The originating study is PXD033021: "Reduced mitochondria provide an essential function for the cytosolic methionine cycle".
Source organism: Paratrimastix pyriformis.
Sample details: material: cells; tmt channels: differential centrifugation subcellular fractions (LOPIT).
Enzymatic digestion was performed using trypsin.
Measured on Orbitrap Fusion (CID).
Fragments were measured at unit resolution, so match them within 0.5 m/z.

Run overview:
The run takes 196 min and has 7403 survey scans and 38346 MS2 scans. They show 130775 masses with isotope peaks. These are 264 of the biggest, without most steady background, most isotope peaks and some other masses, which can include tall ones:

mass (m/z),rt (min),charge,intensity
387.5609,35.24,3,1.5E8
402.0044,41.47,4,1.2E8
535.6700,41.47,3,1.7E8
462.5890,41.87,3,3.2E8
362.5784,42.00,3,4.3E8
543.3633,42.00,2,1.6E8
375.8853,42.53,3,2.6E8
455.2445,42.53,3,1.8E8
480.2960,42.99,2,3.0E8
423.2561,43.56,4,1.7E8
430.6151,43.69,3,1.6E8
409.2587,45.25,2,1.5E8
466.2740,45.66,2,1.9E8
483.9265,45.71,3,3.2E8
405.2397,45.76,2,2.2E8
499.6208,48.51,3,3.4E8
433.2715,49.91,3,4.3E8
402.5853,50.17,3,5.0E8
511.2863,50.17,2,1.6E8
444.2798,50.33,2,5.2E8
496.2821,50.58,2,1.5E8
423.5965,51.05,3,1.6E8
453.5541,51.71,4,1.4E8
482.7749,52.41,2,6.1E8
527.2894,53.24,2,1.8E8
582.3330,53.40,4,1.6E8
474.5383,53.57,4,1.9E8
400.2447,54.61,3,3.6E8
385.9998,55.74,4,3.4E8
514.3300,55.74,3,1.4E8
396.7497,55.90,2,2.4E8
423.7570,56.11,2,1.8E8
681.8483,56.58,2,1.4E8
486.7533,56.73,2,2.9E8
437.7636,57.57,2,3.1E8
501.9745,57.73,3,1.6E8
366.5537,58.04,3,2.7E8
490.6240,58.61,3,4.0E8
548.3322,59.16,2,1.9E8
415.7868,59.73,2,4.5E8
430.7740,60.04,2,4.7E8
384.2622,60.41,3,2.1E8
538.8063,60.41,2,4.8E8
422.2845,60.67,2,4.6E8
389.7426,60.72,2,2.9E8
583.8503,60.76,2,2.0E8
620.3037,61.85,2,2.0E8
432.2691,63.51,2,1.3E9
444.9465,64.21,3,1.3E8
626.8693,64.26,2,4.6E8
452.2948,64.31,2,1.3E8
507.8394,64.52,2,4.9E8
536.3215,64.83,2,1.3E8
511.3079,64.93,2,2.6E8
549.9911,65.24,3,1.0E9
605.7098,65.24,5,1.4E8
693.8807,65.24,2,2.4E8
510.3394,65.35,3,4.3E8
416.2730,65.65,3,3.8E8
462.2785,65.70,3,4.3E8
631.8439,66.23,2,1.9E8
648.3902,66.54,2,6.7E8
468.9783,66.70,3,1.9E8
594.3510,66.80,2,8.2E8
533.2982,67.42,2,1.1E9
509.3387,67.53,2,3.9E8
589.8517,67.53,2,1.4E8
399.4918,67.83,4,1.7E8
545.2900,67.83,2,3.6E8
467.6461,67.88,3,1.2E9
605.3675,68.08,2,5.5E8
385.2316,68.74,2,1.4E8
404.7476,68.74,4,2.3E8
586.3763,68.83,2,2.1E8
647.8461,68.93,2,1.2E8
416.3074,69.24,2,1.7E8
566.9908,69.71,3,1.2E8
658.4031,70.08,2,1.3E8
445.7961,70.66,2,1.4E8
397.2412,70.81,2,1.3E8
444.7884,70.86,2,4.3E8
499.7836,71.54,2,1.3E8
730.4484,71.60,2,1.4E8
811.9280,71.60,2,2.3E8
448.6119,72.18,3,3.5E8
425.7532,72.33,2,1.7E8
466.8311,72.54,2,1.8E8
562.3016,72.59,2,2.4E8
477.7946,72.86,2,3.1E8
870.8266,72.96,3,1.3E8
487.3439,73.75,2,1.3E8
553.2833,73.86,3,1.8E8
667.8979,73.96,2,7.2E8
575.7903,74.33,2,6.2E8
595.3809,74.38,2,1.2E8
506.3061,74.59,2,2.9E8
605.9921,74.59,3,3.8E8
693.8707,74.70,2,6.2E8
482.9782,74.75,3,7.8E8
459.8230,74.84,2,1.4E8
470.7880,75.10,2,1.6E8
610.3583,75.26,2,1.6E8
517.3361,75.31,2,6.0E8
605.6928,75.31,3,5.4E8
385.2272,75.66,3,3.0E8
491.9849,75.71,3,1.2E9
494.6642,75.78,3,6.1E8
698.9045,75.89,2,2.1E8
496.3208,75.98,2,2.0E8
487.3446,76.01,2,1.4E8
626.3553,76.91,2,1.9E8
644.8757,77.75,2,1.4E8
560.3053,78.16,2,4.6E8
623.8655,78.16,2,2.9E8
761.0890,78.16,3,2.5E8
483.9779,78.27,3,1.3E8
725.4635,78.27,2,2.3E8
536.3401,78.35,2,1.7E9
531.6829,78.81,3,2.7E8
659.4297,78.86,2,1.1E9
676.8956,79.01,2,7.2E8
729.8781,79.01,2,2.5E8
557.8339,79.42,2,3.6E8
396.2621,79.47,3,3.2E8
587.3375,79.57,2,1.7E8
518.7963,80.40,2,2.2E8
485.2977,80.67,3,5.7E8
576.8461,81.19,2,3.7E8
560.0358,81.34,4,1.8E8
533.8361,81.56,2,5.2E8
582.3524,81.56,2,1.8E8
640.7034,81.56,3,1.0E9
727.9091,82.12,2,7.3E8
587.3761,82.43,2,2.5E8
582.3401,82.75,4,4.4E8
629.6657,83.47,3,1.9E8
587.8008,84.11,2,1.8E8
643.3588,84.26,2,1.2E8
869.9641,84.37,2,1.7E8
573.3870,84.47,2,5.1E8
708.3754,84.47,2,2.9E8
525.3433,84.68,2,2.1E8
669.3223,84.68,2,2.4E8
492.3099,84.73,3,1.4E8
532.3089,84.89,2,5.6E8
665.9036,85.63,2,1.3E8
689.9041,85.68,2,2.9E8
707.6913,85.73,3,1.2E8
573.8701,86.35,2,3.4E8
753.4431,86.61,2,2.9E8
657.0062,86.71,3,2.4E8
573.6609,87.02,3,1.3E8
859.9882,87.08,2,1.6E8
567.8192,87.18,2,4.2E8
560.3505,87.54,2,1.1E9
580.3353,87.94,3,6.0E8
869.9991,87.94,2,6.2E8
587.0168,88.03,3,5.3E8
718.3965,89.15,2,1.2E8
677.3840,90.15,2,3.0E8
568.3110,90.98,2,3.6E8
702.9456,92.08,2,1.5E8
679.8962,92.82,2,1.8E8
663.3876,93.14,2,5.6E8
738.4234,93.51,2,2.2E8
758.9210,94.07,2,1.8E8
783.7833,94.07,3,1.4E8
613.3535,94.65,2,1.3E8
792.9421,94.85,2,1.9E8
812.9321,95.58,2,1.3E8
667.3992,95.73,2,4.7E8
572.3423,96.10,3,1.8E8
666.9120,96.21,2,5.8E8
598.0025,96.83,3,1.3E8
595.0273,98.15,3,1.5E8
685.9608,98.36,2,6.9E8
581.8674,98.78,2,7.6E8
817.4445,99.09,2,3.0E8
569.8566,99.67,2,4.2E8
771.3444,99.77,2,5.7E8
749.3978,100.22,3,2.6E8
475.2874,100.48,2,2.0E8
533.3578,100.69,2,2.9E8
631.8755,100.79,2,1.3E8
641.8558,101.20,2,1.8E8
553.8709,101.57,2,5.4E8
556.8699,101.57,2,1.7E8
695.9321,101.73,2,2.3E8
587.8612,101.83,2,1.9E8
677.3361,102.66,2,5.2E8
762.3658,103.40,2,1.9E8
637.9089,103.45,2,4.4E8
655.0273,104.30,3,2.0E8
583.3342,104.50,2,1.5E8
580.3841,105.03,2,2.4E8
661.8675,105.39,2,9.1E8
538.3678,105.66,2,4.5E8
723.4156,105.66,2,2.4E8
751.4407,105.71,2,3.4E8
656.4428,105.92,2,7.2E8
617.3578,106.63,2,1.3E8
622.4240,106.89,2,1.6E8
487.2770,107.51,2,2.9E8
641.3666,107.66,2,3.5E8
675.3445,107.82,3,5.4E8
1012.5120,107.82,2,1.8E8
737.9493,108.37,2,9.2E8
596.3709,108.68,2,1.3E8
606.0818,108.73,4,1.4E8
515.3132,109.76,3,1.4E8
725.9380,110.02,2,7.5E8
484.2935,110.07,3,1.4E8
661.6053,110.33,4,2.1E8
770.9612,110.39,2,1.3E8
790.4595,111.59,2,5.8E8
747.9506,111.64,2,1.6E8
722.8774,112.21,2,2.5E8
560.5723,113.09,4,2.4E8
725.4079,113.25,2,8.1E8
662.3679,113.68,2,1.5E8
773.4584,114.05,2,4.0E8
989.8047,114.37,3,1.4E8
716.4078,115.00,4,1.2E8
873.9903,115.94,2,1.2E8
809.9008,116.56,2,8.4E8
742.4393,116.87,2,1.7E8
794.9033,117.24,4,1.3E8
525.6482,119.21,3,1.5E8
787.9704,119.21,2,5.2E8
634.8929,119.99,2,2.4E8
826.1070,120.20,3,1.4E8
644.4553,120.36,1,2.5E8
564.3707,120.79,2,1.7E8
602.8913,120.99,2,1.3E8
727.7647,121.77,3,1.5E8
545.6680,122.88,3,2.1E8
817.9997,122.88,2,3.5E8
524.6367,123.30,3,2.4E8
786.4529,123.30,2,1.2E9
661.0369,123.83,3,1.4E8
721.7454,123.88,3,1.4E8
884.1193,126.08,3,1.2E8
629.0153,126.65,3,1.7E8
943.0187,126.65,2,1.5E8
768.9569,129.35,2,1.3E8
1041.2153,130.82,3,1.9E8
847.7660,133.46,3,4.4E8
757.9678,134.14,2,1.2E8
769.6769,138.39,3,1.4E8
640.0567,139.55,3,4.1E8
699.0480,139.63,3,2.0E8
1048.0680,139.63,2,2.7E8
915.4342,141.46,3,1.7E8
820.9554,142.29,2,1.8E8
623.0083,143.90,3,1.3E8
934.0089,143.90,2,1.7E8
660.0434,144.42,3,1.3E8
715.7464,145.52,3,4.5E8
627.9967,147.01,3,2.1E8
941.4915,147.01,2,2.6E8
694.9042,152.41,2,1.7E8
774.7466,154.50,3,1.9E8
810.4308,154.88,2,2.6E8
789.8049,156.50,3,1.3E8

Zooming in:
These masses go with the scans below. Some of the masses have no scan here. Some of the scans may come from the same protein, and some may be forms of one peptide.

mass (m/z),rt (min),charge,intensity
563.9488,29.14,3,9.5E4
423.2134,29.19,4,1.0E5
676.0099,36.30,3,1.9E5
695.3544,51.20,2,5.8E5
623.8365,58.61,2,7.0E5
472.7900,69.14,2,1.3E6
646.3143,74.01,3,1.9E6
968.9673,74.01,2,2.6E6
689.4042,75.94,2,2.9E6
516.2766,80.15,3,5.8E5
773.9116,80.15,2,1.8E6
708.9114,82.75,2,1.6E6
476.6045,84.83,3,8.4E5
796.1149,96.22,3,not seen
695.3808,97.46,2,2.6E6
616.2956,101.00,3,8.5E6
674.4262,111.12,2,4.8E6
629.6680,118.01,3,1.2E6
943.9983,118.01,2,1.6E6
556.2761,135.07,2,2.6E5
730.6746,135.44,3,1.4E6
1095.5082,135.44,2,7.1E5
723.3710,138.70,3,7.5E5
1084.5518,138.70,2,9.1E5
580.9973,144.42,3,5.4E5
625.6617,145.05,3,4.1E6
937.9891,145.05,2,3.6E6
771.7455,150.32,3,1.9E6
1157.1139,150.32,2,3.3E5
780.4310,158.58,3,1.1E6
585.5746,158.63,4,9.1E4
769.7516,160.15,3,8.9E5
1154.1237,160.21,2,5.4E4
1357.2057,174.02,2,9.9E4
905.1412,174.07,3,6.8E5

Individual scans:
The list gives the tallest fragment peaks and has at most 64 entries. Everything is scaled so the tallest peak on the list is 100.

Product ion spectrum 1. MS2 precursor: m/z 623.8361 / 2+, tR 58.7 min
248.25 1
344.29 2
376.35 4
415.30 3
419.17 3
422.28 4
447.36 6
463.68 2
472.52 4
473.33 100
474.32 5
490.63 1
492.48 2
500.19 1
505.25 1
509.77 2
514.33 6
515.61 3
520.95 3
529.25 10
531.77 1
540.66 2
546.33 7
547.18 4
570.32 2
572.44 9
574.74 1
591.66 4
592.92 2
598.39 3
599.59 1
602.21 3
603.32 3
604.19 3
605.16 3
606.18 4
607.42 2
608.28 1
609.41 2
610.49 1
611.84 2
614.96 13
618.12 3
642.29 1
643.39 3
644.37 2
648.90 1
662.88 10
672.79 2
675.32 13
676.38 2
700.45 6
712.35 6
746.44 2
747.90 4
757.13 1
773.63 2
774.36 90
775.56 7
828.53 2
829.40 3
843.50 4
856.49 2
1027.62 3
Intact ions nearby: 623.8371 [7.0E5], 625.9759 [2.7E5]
Assigned peaks:
- y2+, 473.33
- b6+, 774.36
- prec-H2O++, 614.96
- b5+, 675.32
- b4-H2O+, 529.25
- y3+, 572.44
- b6+ isotope, 775.56
- y4+, 700.45
- y2+ isotope, 474.32
- y1+, 376.35
- b3+, 419.17
- b5+ isotope, 676.38
Call: (ac)-M(ox)QTQQVPK(tmt), probability 99%

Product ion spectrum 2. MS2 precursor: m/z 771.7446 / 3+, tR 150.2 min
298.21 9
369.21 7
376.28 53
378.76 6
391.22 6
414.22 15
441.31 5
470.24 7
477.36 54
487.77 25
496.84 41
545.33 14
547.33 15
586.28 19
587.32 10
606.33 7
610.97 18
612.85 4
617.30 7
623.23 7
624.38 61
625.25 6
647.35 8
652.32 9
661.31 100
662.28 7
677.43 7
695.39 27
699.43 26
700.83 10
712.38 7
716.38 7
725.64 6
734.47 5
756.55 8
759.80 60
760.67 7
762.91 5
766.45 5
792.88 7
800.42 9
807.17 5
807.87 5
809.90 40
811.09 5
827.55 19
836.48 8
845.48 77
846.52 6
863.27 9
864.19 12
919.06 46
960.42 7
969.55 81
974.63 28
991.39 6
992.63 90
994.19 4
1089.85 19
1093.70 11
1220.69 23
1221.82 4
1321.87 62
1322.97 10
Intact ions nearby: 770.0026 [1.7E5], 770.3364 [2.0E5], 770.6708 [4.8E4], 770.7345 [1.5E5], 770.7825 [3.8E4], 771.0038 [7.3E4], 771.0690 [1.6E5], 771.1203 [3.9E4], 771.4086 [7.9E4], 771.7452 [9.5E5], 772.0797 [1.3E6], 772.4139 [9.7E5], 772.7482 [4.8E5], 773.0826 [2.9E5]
Assigned peaks:
- b11++, 661.31
- y7+, 992.63
- b17++, 969.55
- b15++, 845.48
- y3+, 624.38
- y2+, 477.36
- y1+, 376.28
- b16++, 919.06
- y7++, 496.84
- b14++, 809.90
- b8+, 974.63
- y4+, 695.39
- b5+, 699.43
- b10+, 1220.69
- b7+, 827.55
- b4+, 586.28
- b10++, 610.97
- y8++, 547.33
- b9++, 545.33
- y8+, 1093.70
- b12-H2O++, 700.83
- b11-H2O++, 652.32
- b15-H2O++, 836.48
- b6+, 756.55
- y4-H2O+, 677.43
- y3-H2O+, 606.33
- y3+ isotope, 625.25
- y5+, 766.45
- y13++, 807.87
- b10+ isotope, 1221.82
- y9++, 612.85
Call: (tmt)-DAGLIGAFDMTPEAAFTK(tmt), probability 99%

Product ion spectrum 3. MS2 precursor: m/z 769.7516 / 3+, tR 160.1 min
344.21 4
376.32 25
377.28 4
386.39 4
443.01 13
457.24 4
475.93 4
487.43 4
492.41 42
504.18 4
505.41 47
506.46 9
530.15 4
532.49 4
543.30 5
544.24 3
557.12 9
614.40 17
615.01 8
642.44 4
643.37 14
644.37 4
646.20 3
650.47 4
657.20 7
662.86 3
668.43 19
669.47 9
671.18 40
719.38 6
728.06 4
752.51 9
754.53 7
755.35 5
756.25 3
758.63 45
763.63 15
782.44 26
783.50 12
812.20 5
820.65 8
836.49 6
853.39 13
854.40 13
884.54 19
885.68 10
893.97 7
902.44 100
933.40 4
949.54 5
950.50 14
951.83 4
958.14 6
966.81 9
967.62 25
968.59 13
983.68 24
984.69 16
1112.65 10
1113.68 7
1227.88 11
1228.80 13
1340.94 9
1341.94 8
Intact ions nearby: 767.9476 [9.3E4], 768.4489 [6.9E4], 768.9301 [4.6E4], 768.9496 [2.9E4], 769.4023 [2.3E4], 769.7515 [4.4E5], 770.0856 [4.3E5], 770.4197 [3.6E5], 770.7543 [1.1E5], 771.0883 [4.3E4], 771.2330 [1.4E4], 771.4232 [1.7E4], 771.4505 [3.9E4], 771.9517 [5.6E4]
Assigned peaks:
- b13++, 902.44
- y2+, 505.41
- b6++, 492.41
- b9++, 671.18
- y4+, 782.44
- y1+, 376.32
- y6+, 967.62
- b6+, 983.68
- y3+, 668.43
- b5+, 884.54
- b8++, 614.40
- b6+ isotope, 984.69
- b11++, 763.63
- y6-NH3+, 950.50
- b3+, 643.37
- b5++, 443.01
- y5+, 853.39
- y6+ isotope, 968.59
- y4+ isotope, 783.50
- b5+ isotope, 885.68
- b7+, 1112.65
- y2+ isotope, 506.46
- b7++, 557.12
- y3+ isotope, 669.47
- b14++, 966.81
- b12++, 820.65
- b7+ isotope, 1113.68
- y5-NH3+, 836.49
- y6-H2O+, 949.54
- y3-H2O+, 650.47
- b1+, 344.21
- y1+ isotope, 377.28
- b3+ isotope, 644.37
- y2-H2O+, 487.43
- b10++, 728.06
- y9++, 662.86
Call: (tmt)-NWLQLVEDINANYEK(tmt), probability 99%

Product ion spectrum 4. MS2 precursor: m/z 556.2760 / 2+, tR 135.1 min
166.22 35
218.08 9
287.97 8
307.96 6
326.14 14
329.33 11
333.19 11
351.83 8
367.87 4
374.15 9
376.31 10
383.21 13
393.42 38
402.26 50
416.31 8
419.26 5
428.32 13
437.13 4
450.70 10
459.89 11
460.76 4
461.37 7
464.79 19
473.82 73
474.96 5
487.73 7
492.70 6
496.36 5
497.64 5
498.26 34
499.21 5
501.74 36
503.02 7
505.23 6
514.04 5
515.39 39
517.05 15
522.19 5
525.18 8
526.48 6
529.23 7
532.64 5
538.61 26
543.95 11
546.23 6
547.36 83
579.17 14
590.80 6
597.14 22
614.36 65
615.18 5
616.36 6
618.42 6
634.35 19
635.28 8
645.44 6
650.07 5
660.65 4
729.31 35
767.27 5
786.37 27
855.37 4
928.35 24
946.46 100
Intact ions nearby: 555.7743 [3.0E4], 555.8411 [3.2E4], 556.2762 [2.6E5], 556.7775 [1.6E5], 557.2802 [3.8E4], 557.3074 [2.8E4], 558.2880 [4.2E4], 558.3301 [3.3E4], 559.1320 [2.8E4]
Assigned peaks:
- b6+, 946.46
- prec-H2O++, 547.36
- b3+, 614.36
- b2+, 515.39
- b4+, 729.31
- y1+, 166.22
- y4+, 498.26
- b5+, 786.37
- b6-H2O+, 928.35
- y5+, 597.14
- y5-H2O+, 579.17
- y2+, 326.14
- y3+, 383.21
- b1+, 329.33
- y4+ isotope, 499.21
- b3+ isotope, 615.18
Call: (tmt)-VWVDGC(cam)F, probability 99%

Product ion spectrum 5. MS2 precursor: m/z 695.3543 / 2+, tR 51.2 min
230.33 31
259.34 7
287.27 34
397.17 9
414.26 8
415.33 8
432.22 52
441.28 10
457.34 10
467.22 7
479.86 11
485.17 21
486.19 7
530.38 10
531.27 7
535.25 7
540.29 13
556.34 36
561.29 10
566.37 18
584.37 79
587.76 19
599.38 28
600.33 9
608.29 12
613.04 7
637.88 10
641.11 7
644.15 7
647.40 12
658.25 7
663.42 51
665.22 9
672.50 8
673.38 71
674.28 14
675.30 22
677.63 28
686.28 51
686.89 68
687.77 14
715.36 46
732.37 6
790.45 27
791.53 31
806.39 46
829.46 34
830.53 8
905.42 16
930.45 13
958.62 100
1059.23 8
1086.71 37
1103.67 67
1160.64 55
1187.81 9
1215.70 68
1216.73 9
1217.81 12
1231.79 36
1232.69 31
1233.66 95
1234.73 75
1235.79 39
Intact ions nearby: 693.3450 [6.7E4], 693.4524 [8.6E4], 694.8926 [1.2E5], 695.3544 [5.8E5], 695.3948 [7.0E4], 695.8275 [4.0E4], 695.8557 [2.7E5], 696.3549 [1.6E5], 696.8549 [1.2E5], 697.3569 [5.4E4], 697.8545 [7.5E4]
Assigned peaks:
- b7+, 958.62
- b4+, 584.37
- b9+, 1215.70
- y9+, 1103.67
- y3+, 432.22
- prec-H2O++, 686.28
- b5+, 715.36
- y6+, 806.39
- b8+, 1086.71
- b6+, 829.46
- b1+, 287.27
- y5+, 675.30
- b3+, 485.17
- b4-H2O+, 566.37
- y7+, 905.42
- y4+, 561.29
- a3+, 457.34
- b9+ isotope, 1216.73
- y3-H2O+, 414.26
- b6+ isotope, 830.53
- b3-H2O+, 467.22
- y5-NH3+, 658.25
- a1+, 259.34
- b3+ isotope, 486.19
Call: (tmt)-GPTVMNEQER, probability 99%

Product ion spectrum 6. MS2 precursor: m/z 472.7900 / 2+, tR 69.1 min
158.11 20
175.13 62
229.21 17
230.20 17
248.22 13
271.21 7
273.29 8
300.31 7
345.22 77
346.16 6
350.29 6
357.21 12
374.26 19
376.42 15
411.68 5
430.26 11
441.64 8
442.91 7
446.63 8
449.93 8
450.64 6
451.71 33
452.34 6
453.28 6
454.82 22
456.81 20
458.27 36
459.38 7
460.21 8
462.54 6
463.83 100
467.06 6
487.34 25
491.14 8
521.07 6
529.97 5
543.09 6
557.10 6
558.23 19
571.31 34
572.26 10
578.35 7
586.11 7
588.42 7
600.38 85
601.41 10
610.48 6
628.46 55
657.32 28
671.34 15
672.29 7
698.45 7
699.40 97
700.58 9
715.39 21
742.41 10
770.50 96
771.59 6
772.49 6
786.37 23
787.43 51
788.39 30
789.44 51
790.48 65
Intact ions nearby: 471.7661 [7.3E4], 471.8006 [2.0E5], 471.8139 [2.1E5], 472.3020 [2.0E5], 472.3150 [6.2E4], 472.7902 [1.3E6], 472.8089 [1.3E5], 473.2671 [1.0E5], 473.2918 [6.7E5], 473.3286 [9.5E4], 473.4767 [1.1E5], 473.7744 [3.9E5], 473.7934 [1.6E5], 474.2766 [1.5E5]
Assigned peaks:
- prec-H2O++, 463.83
- b5+, 699.40
- b6+, 770.50
- y6+, 600.38
- b1+, 345.22
- y1+, 175.13
- b4+, 628.46
- b2+, 458.27
- b3+, 571.31
- y5+, 487.34
- y1-NH3+, 158.11
- y4+, 374.26
- y2-NH3+, 229.21
- y4-NH3+, 357.21
- a2+, 430.26
- b3+ isotope, 572.26
- y6+ isotope, 601.41
- b5+ isotope, 700.58
- b2+ isotope, 459.38
- b4-H2O+, 610.48
- b6+ isotope, 771.59
Call: (tmt)-DILGAAR, probability 99%

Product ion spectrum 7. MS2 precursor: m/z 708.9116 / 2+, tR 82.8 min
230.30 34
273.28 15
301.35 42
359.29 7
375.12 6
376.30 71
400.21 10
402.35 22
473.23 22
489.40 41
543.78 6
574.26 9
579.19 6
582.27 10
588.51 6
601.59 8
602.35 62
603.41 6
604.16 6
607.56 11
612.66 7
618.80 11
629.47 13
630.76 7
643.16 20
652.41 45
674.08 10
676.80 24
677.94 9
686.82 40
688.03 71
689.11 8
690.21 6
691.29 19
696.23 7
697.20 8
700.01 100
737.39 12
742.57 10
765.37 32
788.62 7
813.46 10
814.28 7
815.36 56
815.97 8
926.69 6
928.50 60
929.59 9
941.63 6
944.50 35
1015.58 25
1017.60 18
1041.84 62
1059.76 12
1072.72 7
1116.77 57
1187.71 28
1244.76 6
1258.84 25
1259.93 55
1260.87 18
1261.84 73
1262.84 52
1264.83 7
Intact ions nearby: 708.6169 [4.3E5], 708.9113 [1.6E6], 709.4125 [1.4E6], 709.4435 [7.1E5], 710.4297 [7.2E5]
Assigned peaks:
- prec-H2O++, 700.01
- y1+, 376.30
- b4+, 602.35
- b6+, 928.50
- y7+, 1116.77
- y4+, 815.36
- y3+, 652.41
- b1+, 301.35
- y2+, 489.40
- y5+, 944.50
- b5+, 765.37
- y6+, 1015.58
- b3+, 473.23
- b2+, 402.35
- a1+, 273.28
- a5+, 737.39
- b6+ isotope, 929.59
- y1-NH3+, 359.29
- b4+ isotope, 603.41
Call: (tmt)-ATAEYYIK(tmt), probability 99%

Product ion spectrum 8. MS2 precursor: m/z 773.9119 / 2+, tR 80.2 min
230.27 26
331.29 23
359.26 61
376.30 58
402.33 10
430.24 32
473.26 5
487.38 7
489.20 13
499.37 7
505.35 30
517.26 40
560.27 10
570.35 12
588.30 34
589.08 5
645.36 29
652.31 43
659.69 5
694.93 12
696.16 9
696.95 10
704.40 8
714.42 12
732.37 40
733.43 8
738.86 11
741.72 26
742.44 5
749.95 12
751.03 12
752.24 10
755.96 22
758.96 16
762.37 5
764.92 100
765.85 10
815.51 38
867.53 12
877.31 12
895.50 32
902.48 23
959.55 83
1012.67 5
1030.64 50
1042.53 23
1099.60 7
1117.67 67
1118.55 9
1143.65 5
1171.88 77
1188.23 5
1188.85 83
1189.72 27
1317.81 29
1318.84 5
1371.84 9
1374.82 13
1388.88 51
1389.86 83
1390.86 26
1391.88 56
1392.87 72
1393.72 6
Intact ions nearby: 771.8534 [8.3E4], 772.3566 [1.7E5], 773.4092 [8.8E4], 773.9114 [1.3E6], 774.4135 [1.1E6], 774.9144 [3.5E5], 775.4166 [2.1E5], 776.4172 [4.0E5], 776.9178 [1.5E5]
Assigned peaks:
- prec-H2O++, 764.92
- y6+, 959.55
- y8+, 1117.67
- b1+, 359.26
- y1+, 376.30
- y7+, 1030.64
- y3+, 652.31
- b3+, 517.26
- b6+, 732.37
- y4+, 815.51
- b4+, 588.30
- b7+, 895.50
- b2+, 430.24
- y2+, 505.35
- b5+, 645.36
- a1+, 331.29
- y5+, 902.48
- b8+, 1042.53
- a3+, 489.20
- b6-H2O+, 714.42
- b4-H2O+, 570.35
- a4+, 560.27
- a2+, 402.33
- y8+ isotope, 1118.55
- a6+, 704.40
- b6+ isotope, 733.43
- b3-H2O+, 499.37
- y8-H2O+, 1099.60
- y2-H2O+, 487.38
- a9+, 1143.65
- y7-H2O+, 1012.67
Call: (tmt)-EASAGSYFEK(tmt), probability 99%

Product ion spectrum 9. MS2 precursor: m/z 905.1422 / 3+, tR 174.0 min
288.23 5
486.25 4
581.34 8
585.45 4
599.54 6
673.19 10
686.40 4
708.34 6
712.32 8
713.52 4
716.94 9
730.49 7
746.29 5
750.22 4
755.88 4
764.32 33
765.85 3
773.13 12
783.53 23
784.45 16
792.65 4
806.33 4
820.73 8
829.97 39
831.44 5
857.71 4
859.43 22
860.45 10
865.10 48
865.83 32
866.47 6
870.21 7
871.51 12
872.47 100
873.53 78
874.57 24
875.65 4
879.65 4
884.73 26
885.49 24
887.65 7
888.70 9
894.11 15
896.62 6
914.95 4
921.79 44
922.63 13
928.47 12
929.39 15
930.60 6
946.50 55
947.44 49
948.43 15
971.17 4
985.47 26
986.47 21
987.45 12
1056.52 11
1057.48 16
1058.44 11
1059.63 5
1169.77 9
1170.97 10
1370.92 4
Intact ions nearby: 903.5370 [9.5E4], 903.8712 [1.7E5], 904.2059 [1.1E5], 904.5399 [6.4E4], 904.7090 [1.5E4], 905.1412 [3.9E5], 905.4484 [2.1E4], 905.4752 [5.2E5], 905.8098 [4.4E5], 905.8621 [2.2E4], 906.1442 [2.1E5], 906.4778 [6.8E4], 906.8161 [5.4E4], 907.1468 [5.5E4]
Assigned peaks:
- y7+, 872.47
- b7+, 946.50
- b15++, 865.10
- b16++, 921.79
- y16++, 884.73
- y8+, 985.47
- b6+, 859.43
- b7-NH3+, 929.39
- b13++, 773.13
- b7-H2O+ or y17++, 928.47
- y9+, 1056.52
- b6+ isotope, 860.45
- b11++, 673.19
- y10+, 1169.77
- b14-H2O++, 820.73
- y2+, 288.23
- b5+, 746.29
- a6+, 831.44
- y10++, 585.45
Call: (tmt)-EDGSQLSPPGFSIIALPWADDIR, probability 90%

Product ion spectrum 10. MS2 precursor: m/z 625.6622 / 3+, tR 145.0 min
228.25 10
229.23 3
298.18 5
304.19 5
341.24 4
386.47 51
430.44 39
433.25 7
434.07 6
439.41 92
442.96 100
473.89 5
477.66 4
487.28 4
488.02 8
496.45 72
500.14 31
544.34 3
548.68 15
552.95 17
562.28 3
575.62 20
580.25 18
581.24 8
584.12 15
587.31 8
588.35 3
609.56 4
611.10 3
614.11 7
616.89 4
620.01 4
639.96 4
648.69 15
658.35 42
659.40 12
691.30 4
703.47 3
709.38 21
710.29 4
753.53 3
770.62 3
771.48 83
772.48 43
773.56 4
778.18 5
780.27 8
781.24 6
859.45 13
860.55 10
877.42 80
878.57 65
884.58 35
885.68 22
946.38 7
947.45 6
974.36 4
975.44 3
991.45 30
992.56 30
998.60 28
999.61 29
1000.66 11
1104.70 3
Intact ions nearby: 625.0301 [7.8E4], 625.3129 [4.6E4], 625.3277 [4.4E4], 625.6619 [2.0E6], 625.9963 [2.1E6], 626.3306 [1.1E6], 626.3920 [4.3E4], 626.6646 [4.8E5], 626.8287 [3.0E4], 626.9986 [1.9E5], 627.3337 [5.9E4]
Assigned peaks:
- b6++, 442.96
- y7++, 439.41
- b5+, 771.48
- y7+, 877.42
- y8++, 496.45
- b5++, 386.47
- b5+ isotope, 772.48
- b4+, 658.35
- a2+ or y7-H2O++, 430.44
- b6+, 884.58
- b7++, 500.14
- y8+, 991.45
- b7+, 998.60
- b6+ isotope, 885.68
- y5+, 709.38
- y4+, 580.25
- y9++, 552.95
- b10++, 648.69
- b9++, 584.12
- b8++, 548.68
- y7-H2O+, 859.45
- b4+ isotope, 659.40
- y6+, 780.27
- y4+ isotope, 581.24
- b3+, 587.31
- y3+, 433.25
- y2+, 304.19
- y5+ isotope, 710.29
- y10++, 609.56
- y5-H2O+, 691.30
- y8-H2O++, 487.28
- y9+, 1104.70
- b5-H2O+, 753.53
- b3+ isotope, 588.35
- y4-H2O+, 562.28
Call: (tmt)-DLEALLNPAEFEER, probability 99%

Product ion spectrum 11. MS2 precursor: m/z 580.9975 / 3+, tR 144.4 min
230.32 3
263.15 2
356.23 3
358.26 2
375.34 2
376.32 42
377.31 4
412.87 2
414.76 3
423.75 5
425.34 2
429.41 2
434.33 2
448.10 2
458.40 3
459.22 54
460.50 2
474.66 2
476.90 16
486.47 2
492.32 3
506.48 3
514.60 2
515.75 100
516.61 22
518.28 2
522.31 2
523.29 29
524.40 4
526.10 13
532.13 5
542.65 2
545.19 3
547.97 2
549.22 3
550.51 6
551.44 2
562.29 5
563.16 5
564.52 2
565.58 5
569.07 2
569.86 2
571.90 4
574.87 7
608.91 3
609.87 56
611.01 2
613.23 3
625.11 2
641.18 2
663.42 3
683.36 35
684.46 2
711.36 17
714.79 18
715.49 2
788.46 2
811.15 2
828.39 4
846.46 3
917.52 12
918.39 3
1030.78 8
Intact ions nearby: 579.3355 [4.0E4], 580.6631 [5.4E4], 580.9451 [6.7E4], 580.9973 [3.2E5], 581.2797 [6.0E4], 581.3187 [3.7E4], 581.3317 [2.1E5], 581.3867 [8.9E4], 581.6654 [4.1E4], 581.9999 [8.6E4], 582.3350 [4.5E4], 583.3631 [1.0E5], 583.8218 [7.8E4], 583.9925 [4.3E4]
Assigned peaks:
- b8++, 515.75
- b10++, 609.87
- b7++, 459.22
- y1+, 376.32
- b11++ or y11++, 683.36
- y2+, 523.29
- y4+, 711.36
- b7+, 917.52
- b8+, 1030.78
- b6++, 423.75
- y2+ isotope, 524.40
- b3+, 549.22
- b7+ isotope, 918.39
- b6+, 846.46
- b5-H2O+, 715.49
Call: (tmt)-FGDPSIALMGFK(tmt), probability 99%

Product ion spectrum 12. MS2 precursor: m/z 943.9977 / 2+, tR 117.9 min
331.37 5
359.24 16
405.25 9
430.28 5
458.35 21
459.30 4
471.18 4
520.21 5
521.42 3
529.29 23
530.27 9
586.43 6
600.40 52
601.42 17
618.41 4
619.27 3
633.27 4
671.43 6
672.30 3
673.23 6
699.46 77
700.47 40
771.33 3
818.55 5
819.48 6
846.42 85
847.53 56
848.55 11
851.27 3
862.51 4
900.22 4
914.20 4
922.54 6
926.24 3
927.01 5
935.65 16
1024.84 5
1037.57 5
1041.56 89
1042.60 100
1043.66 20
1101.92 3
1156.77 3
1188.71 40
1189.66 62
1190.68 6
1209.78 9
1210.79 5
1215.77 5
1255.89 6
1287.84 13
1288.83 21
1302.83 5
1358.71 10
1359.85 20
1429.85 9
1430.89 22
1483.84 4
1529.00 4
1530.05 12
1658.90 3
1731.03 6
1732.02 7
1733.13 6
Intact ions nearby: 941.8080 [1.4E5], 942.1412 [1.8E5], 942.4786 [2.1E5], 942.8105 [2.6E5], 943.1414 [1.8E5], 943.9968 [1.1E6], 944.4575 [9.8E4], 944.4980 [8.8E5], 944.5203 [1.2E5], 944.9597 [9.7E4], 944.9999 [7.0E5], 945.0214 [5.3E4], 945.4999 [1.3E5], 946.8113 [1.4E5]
Assigned peaks:
- y9+, 1041.56
- b6+, 846.42
- b5+, 699.46
- b4+, 600.40
- b5+ isotope, 700.47
- y10+, 1188.71
- b3+, 529.29
- b2+, 458.35
- b4+ isotope, 601.42
- b1+, 359.24
- y11+, 1287.84
- y12+, 1358.71
- y3+, 405.25
- y13+, 1429.85
- b3+ isotope, 530.27
- a5+, 671.43
- a6+, 818.55
- y4+, 520.21
- a2+, 430.28
- a1+, 331.37
- b2+ isotope, 459.30
Call: (tmt)-EVAAVFPPPTEDVMR, probability 99%

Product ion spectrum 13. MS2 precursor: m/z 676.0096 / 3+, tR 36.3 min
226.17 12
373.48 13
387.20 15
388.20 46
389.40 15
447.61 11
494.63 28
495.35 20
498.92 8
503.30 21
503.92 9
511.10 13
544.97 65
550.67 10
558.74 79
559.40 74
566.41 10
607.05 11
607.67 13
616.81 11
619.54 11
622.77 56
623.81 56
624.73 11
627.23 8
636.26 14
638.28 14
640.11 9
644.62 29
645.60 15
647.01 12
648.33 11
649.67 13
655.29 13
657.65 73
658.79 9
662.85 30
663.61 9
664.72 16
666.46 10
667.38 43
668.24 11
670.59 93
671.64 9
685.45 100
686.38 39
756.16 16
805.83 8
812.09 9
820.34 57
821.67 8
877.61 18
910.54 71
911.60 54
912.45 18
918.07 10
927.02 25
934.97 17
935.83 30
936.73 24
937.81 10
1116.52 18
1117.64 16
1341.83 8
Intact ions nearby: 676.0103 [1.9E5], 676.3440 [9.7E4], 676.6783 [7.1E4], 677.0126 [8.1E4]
Assigned peaks:
- y7+, 685.45
- b7++, 558.74
- y9+, 910.54
- b12++, 820.34
- y4+, 388.20
- y7+ isotope, 686.38
- b7+, 1116.52
- b7+ isotope, 1117.64
- y4+ isotope, 389.40
- b4++, 387.20
- b8++, 607.67
- b9+, 1341.83
Call: (tmt)-EREESQQPQPAEGGVR, probability 99%

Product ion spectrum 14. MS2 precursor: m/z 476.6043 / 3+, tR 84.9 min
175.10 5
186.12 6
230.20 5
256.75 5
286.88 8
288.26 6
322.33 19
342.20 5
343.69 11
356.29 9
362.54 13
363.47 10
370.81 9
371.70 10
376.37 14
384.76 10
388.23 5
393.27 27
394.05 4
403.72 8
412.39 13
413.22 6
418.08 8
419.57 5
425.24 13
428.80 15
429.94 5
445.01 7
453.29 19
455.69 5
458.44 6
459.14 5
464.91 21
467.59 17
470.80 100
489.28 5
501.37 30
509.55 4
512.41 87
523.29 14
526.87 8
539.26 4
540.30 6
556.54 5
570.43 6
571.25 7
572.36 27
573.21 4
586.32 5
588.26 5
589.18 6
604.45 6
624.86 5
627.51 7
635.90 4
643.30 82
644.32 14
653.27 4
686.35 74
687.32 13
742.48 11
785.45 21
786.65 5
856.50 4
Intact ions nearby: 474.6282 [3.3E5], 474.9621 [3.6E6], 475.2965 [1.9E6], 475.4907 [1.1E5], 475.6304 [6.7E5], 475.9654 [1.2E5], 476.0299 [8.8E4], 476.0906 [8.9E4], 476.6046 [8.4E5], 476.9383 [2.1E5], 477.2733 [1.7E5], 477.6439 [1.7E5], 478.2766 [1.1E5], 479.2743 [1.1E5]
Assigned peaks:
- prec-H2O+++, 470.80
- y4+, 512.41
- y5+, 643.30
- b5+, 686.35
- b3+, 501.37
- b4+, 572.36
- b6++, 393.27
- b6+, 785.45
- y5++, 322.33
- y7++, 428.80
- y5+ isotope, 644.32
- y3+, 425.24
- b5+ isotope, 687.32
- b5++, 343.69
- y6+, 742.48
- y6++, 371.70
- b10++, 627.51
- y2+, 288.26
- b6+ isotope, 786.65
- b2+, 388.23
- y1+, 175.10
- b4+ isotope, 573.21
- y7+, 856.50
Call: (tmt)-TGLANVMSHLR, probability 99%

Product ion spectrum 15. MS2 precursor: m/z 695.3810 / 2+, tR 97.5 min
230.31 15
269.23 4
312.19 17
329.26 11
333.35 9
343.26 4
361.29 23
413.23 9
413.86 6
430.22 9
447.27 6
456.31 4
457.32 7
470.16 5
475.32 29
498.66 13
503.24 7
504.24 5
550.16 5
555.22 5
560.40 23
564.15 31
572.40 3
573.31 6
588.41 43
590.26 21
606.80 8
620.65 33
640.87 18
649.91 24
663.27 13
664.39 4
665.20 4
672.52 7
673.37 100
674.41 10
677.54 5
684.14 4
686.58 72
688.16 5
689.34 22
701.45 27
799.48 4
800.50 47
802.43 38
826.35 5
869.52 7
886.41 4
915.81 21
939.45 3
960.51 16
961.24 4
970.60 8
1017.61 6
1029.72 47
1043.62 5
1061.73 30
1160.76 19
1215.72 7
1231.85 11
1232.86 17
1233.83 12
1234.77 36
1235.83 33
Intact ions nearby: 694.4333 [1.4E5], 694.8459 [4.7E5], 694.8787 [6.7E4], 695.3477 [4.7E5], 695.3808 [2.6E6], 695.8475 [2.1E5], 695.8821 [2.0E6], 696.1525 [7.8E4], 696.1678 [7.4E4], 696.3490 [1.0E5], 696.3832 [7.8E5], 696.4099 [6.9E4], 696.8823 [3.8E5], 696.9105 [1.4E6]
Assigned peaks:
- prec-H2O++, 686.58
- b5+, 800.50
- y9+, 1029.72
- b3+, 588.41
- y7+, 802.43
- b7+, 1061.73
- b2+, 475.32
- b4+, 701.45
- a3+, 560.40
- b1+, 361.29
- y6+, 689.34
- y5+, 590.26
- y3-NH3+, 312.19
- b6+, 960.51
- y3+, 329.26
- y4+, 430.22
- a1+, 333.35
- y4-NH3+, 413.23
- b9+, 1215.72
- b2-H2O+, 457.32
- y5-NH3+, 573.31
- a2+, 447.27
- b7-H2O+, 1043.62
- y5-H2O+, 572.40
Call: (tmt)-MNILVC(cam)TPGR, probability 99%

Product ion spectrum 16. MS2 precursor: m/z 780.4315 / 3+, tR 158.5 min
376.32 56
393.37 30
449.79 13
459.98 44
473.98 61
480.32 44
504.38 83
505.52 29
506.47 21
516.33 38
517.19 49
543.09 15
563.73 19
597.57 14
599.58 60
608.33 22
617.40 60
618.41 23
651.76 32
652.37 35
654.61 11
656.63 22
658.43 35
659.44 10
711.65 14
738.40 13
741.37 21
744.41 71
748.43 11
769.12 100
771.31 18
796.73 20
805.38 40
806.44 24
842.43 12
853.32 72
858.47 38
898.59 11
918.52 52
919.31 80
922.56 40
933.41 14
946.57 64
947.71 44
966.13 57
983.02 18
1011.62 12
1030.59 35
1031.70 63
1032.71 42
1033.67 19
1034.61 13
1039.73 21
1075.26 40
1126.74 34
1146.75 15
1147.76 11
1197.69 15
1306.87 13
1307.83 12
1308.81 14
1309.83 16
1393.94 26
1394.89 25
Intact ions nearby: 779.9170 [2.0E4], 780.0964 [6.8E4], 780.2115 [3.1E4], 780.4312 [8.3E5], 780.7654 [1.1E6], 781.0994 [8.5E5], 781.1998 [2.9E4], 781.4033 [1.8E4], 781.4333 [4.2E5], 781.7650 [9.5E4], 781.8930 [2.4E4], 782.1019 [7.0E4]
Assigned peaks:
- y2+, 504.38
- y6+, 946.57
- b7+, 1031.70
- y6++, 473.98
- y3+, 617.40
- y1+, 376.32
- b6+ or b14++, 918.52
- y6+ isotope, 947.71
- b7+ isotope, 1032.71
- b5+, 805.38
- b4+, 658.43
- y2+ isotope, 505.52
- b5+ isotope, 806.44
- y3+ isotope, 618.41
- b12++, 796.73
- b8+, 1146.75
- y10++, 711.65
- y8++, 597.57
- y9+, 1308.81
- y4+, 748.43
- b8+ isotope, 1147.76
- b4+ isotope, 659.44
Call: (tmt)-DSIIFLIDC(cam)SPTMLQK(tmt), probability 99%

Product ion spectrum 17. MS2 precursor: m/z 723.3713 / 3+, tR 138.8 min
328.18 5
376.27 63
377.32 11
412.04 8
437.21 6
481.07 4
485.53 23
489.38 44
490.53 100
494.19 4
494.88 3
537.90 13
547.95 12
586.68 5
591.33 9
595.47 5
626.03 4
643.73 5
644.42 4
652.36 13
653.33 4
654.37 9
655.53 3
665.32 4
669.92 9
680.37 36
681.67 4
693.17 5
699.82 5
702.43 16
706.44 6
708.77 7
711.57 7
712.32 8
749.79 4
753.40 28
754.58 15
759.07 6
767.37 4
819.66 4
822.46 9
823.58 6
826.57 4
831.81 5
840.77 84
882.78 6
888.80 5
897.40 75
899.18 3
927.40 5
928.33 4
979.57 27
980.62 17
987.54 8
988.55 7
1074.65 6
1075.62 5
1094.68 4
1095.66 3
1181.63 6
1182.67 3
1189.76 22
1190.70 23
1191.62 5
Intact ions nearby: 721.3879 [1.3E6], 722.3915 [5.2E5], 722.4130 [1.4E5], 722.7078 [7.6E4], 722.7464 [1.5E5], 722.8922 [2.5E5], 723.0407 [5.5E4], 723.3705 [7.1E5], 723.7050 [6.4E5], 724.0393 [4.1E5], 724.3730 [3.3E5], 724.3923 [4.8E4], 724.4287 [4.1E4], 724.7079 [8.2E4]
Assigned peaks:
- y6++, 490.53
- b13++, 840.77
- b14++, 897.40
- y1+, 376.27
- y2+, 489.38
- b5+, 753.40
- y6+, 979.57
- b7-H2O++, 485.53
- y6+ isotope, 980.62
- b5+ isotope, 754.58
- y3+, 652.36
- b8++, 537.90
- y7++, 547.95
- y1+ isotope, 377.32
- b6-H2O+ or y12-H2O++, 822.46
- y8++, 591.33
- b4+, 654.37
- b7+, 987.54
- b8+, 1074.65
- y8+, 1181.63
- b9++, 595.47
- b8+ isotope, 1075.62
- y3+ isotope, 653.33
- y4+, 767.37
- y7+, 1094.68
- y8+ isotope, 1182.67
- y7+ isotope, 1095.66
- b4+ isotope, 655.53
Call: (tmt)-GYGFVSFSDPDDYLK(tmt), probability 99%

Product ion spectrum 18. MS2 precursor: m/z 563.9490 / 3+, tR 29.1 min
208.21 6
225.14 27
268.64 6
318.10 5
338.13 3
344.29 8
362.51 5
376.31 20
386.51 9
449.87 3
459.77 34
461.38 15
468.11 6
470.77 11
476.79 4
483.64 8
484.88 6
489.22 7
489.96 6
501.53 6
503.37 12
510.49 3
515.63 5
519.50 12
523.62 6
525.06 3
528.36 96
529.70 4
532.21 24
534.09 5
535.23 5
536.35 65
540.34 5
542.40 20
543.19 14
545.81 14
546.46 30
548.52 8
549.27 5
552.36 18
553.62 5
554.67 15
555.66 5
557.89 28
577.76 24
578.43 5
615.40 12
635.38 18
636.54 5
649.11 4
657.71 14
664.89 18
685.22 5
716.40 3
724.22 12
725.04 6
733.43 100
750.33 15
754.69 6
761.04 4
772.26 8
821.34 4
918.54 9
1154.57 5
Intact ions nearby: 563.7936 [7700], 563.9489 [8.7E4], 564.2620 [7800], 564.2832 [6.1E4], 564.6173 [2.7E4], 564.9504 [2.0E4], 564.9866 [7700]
Assigned peaks:
- y11++, 733.43
- b10++, 528.36
- y2+, 536.35
- y6++, 459.77
- b2+, 225.14
- b11++, 577.76
- y1+, 376.31
- y3+, 635.38
- y10++, 664.89
- y4+, 750.33
- b4+, 461.38
- b12++, 657.71
- y7++, 503.37
- b10-H2O++, 519.50
- y9++, 615.40
- b9++, 470.77
- b7++, 386.51
- y6+, 918.54
- b7+, 772.26
- b11+, 1154.57
- y3+ isotope, 636.54
- b6+, 685.22
- y5+, 821.34
Call: SHHVSHSPADVC(cam)K(tmt), probability 99%

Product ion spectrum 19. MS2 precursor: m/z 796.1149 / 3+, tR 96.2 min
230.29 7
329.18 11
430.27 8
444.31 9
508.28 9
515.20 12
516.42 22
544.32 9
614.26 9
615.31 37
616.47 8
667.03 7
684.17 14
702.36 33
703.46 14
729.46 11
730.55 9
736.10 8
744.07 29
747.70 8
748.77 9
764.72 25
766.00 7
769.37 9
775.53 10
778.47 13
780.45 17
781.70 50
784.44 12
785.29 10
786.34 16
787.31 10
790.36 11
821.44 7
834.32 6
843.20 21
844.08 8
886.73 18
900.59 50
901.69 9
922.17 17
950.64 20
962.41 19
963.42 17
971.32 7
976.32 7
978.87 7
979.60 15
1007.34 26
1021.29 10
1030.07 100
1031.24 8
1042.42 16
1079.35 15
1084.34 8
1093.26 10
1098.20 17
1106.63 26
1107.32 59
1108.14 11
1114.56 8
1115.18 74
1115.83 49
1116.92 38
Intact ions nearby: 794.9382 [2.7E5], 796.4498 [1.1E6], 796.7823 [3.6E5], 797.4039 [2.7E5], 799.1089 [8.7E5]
Assigned peaks:
- y8+, 900.59
- b4+, 615.31
- y6+ or b5+, 702.36
- b12++, 744.07
- b19++, 1106.63
- y15++ or b14++, 843.20
- b7+, 962.41
- y16++, 886.73
- y17++, 922.17
- b8-NH3+ or b18++, 1042.42
- prec-H2O+++, 790.36
- b1+, 329.18
- b3+, 544.32
- y8+ isotope, 901.69
- b2+, 430.27
- y18++, 978.87
Call: (tmt)-VTNASPYPTAVRPTLTLAER, probability 99%

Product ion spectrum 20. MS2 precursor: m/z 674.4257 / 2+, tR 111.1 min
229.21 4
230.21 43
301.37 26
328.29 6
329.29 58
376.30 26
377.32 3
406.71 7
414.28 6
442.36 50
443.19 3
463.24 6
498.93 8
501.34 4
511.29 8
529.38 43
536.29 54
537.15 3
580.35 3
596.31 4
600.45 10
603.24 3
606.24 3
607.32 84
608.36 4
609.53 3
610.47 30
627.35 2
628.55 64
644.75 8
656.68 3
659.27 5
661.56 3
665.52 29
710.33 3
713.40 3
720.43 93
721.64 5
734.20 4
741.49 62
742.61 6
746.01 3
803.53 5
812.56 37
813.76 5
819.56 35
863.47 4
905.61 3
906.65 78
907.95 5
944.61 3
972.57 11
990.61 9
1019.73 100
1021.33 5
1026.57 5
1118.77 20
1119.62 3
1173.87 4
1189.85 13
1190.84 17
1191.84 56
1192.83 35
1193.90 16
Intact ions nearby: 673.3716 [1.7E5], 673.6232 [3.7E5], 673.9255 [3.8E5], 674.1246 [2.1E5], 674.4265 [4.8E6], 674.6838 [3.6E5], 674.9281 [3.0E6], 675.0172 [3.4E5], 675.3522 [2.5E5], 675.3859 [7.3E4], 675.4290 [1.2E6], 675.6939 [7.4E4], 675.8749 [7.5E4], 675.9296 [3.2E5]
Assigned peaks:
- y7+, 1019.73
- y4+, 720.43
- y3+, 607.32
- y6+, 906.65
- b4+, 628.55
- b5+, 741.49
- b1+, 329.29
- y2+, 536.29
- b2+, 442.36
- b3+, 529.38
- b6+, 812.56
- y5+, 819.56
- b4-H2O+, 610.47
- prec-H2O++, 665.52
- a1+, 301.37
- y1+, 376.30
- b7+, 972.57
- a4+, 600.45
- b3-H2O+, 511.29
- b5+ isotope, 742.61
- a2+, 414.28
- b6+ isotope, 813.76
- y3+ isotope, 608.36
- a3+, 501.34
- y2+ isotope, 537.15
- b2+ isotope, 443.19
- y1+ isotope, 377.32
- a7+, 944.61
Call: (tmt)-VLSVLAC(cam)K(tmt), probability 99%

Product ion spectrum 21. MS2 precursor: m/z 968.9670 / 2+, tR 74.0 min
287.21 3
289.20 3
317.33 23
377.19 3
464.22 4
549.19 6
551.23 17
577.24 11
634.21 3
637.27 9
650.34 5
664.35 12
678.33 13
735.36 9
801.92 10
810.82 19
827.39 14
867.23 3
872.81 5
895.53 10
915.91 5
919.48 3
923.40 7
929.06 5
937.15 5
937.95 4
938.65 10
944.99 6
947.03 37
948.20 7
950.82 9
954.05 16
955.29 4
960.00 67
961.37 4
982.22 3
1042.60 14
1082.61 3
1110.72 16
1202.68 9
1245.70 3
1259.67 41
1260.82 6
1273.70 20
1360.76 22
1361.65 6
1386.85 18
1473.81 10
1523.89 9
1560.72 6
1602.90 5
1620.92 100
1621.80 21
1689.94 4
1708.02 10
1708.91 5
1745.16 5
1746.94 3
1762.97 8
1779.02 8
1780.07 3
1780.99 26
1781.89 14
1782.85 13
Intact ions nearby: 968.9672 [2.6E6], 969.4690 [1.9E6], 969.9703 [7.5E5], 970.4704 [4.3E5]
Assigned peaks:
- y14+, 1620.92
- prec-H2O++, 960.00
- y11+, 1259.67
- b1+, 317.33
- y12+, 1360.76
- y14+ isotope, 1621.80
- b9+, 1273.70
- b10+, 1386.85
- y5+, 551.23
- b8+, 1110.72
- y9+, 1042.60
- y7+, 827.39
- b4+, 678.33
- y6+, 664.35
- b3+, 577.24
- b6+, 895.53
- b11+, 1473.81
- y8-NH3+, 938.65
- y10+, 1202.68
- b5+, 735.36
- y13+, 1523.89
- b14+, 1762.97
- y12+ isotope, 1361.65
- b12+, 1560.72
- y11+ isotope, 1260.82
- y14-H2O+, 1602.90
- a4+, 650.34
- y4+, 464.22
- a8+, 1082.61
- y3+, 377.19
- a9+, 1245.70
- a1+, 289.20
Call: (tmt)-SPYTGC(cam)SQYLSSTTR, probability 99%

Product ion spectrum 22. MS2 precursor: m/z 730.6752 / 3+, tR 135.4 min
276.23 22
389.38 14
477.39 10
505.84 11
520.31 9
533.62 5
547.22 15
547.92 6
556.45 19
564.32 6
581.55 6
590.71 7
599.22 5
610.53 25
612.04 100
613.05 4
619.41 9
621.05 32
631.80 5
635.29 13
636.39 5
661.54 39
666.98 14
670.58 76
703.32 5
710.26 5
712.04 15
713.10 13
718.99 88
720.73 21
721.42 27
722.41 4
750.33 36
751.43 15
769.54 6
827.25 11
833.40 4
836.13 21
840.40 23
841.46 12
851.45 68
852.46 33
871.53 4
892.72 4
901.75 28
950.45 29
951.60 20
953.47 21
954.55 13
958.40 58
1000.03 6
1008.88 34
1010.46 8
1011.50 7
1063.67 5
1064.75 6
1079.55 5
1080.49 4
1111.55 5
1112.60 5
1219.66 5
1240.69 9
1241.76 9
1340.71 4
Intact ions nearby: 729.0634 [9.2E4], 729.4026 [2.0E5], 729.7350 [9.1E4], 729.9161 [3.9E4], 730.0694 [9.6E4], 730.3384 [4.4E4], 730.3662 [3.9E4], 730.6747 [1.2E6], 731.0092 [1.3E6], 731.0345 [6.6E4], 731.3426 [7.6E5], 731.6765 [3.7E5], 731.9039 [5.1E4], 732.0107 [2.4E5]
Assigned peaks:
- b9-H2O++, 612.04
- b10++, 670.58
- y7+, 851.45
- b15++, 958.40
- b10-H2O++, 661.54
- y6+, 750.33
- b16++, 1008.88
- y7+ isotope, 852.46
- b9++, 621.05
- y8+, 950.45
- b14++, 901.75
- y11-H2O++, 610.53
- b5+, 840.40
- y2+, 276.23
- b11++, 720.73
- b6+, 953.47
- b13++, 836.13
- y8+ isotope, 951.60
- b8++, 556.45
- y6+ isotope, 751.43
- b8-H2O++, 547.22
- b11-H2O++, 712.04
- y3+, 389.38
- y12-H2O++, 666.98
- y5+, 635.29
- b6+ isotope, 954.55
- b5+ isotope, 841.46
- b7++, 505.84
- b6++, 477.39
- y11++, 619.41
- y4+, 520.31
- b9+, 1240.69
- b7+, 1010.46
- y10++, 590.71
- b12-H2O++, 769.54
- y5+ isotope, 636.39
- y9+, 1079.55
- y11-H2O+, 1219.66
- b8+, 1111.55
- y9+ isotope, 1080.49
Call: (tmt)-MFC(cam)GDLGTEVTDDMLTR, probability 99%

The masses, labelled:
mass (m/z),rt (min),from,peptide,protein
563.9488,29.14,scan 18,SHHVSHSPADVC(cam)K(tmt),ethanolamine-phosphate cytidylyltransferase (A0ABQ8URJ4)
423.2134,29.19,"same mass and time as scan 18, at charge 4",SHHVSHSPADVC(cam)K(tmt),ethanolamine-phosphate cytidylyltransferase (A0ABQ8URJ4)
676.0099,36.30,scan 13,(tmt)-EREESQQPQPAEGGVR,ATP-dependent RNA helicase (A0ABQ8U5D4)
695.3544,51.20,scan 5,(tmt)-GPTVMNEQER,ethanolamine-phosphate cytidylyltransferase (A0ABQ8URJ4)
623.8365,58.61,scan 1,(ac)-M(ox)QTQQVPK(tmt),ethanolamine-phosphate cytidylyltransferase (A0ABQ8URJ4)
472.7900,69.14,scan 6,(tmt)-DILGAAR,ATP-dependent RNA helicase (A0ABQ8U5D4)
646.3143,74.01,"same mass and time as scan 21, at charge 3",(tmt)-SPYTGC(cam)SQYLSSTTR,ethanolamine-phosphate cytidylyltransferase (A0ABQ8URJ4)
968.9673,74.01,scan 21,(tmt)-SPYTGC(cam)SQYLSSTTR,ethanolamine-phosphate cytidylyltransferase (A0ABQ8URJ4)
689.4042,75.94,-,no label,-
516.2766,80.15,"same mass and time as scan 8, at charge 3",(tmt)-EASAGSYFEK(tmt),ATP-dependent RNA helicase (A0ABQ8U5D4)
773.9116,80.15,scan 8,(tmt)-EASAGSYFEK(tmt),ATP-dependent RNA helicase (A0ABQ8U5D4)
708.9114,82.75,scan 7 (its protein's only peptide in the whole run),(tmt)-ATAEYYIK(tmt),Transcription initiation factor TFIID subunit 2 (A0ABQ8UNH6) (rests on one peptide)
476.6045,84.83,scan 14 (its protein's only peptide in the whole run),(tmt)-TGLANVMSHLR,Haloacid dehalogenase-like hydrolase (A0ABQ8UE70) (rests on one peptide)
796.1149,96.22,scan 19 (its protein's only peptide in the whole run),(tmt)-VTNASPYPTAVRPTLTLAER,Choice-of-anchor D domain (A0ABQ8UFG4) (rests on one peptide)
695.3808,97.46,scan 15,(tmt)-MNILVC(cam)TPGR,ATP-dependent RNA helicase (A0ABQ8U5D4)
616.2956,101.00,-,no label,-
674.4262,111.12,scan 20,(tmt)-VLSVLAC(cam)K(tmt),ethanolamine-phosphate cytidylyltransferase (A0ABQ8URJ4)
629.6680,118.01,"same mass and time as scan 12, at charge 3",(tmt)-EVAAVFPPPTEDVMR,ethanolamine-phosphate cytidylyltransferase (A0ABQ8URJ4)
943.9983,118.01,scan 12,(tmt)-EVAAVFPPPTEDVMR,ethanolamine-phosphate cytidylyltransferase (A0ABQ8URJ4)
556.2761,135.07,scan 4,(tmt)-VWVDGC(cam)F,ethanolamine-phosphate cytidylyltransferase (A0ABQ8URJ4)
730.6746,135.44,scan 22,(tmt)-MFC(cam)GDLGTEVTDDMLTR,RNA-binding protein 42 (A0ABQ8UV97)
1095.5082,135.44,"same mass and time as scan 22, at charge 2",(tmt)-MFC(cam)GDLGTEVTDDMLTR,RNA-binding protein 42 (A0ABQ8UV97)
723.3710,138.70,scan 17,(tmt)-GYGFVSFSDPDDYLK(tmt),RNA-binding protein 42 (A0ABQ8UV97)
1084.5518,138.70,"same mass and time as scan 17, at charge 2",(tmt)-GYGFVSFSDPDDYLK(tmt),RNA-binding protein 42 (A0ABQ8UV97)
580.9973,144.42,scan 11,(tmt)-FGDPSIALMGFK(tmt),X-ray repair cross-complementing protein 5 (A0ABQ8UV38)
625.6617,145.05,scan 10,(tmt)-DLEALLNPAEFEER,X-ray repair cross-complementing protein 5 (A0ABQ8UV38)
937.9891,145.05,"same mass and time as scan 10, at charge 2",(tmt)-DLEALLNPAEFEER,X-ray repair cross-complementing protein 5 (A0ABQ8UV38)
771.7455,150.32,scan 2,(tmt)-DAGLIGAFDMTPEAAFTK(tmt),asparaginase (A0ABQ8UV37)
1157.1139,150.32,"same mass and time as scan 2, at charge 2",(tmt)-DAGLIGAFDMTPEAAFTK(tmt),asparaginase (A0ABQ8UV37)
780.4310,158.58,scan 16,(tmt)-DSIIFLIDC(cam)SPTMLQK(tmt),X-ray repair cross-complementing protein 5 (A0ABQ8UV38)
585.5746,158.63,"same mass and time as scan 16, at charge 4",(tmt)-DSIIFLIDC(cam)SPTMLQK(tmt),X-ray repair cross-complementing protein 5 (A0ABQ8UV38)
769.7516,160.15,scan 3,(tmt)-NWLQLVEDINANYEK(tmt),asparaginase (A0ABQ8UV37)
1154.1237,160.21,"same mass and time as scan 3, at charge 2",(tmt)-NWLQLVEDINANYEK(tmt),asparaginase (A0ABQ8UV37)
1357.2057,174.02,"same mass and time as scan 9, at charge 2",(tmt)-EDGSQLSPPGFSIIALPWADDIR,X-ray repair cross-complementing protein 5 (A0ABQ8UV38)
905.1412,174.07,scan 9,(tmt)-EDGSQLSPPGFSIIALPWADDIR,X-ray repair cross-complementing protein 5 (A0ABQ8UV38)

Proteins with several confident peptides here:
- Scans 1, 4, 5, 12, 18, 20 and 21: 7 peptides of ethanolamine-phosphate cytidylyltransferase (PAPYR_1898, A0ABQ8URJ4). These scans cover residues 1-8, 14-20, 56-65, 148-175, 177-191 and 285-292 of its 414 residues.
- Scans 2 and 3: 2 peptides of asparaginase (PAPYR_931, A0ABQ8UV37). These scans cover residues 90-104 and 315-332 of its 494 residues.
- Scans 6, 8, 13 and 15: 4 peptides of ATP-dependent RNA helicase (PAPYR_10712, A0ABQ8U5D4). These scans cover residues 45-51, 128-137, 687-696 and 727-742 of its 800 residues.
- Scans 9, 10, 11 and 16: 4 peptides of X-ray repair cross-complementing protein 5 (PAPYR_2269, A0ABQ8UV38). These scans cover residues 48-63, 129-142, 421-432 and 483-505 of its 721 residues.
- Scans 17 and 22: 2 peptides of RNA-binding protein 42 (PAPYR_1178, A0ABQ8UV97). These scans cover residues 118-134 and 158-172 of its 210 residues.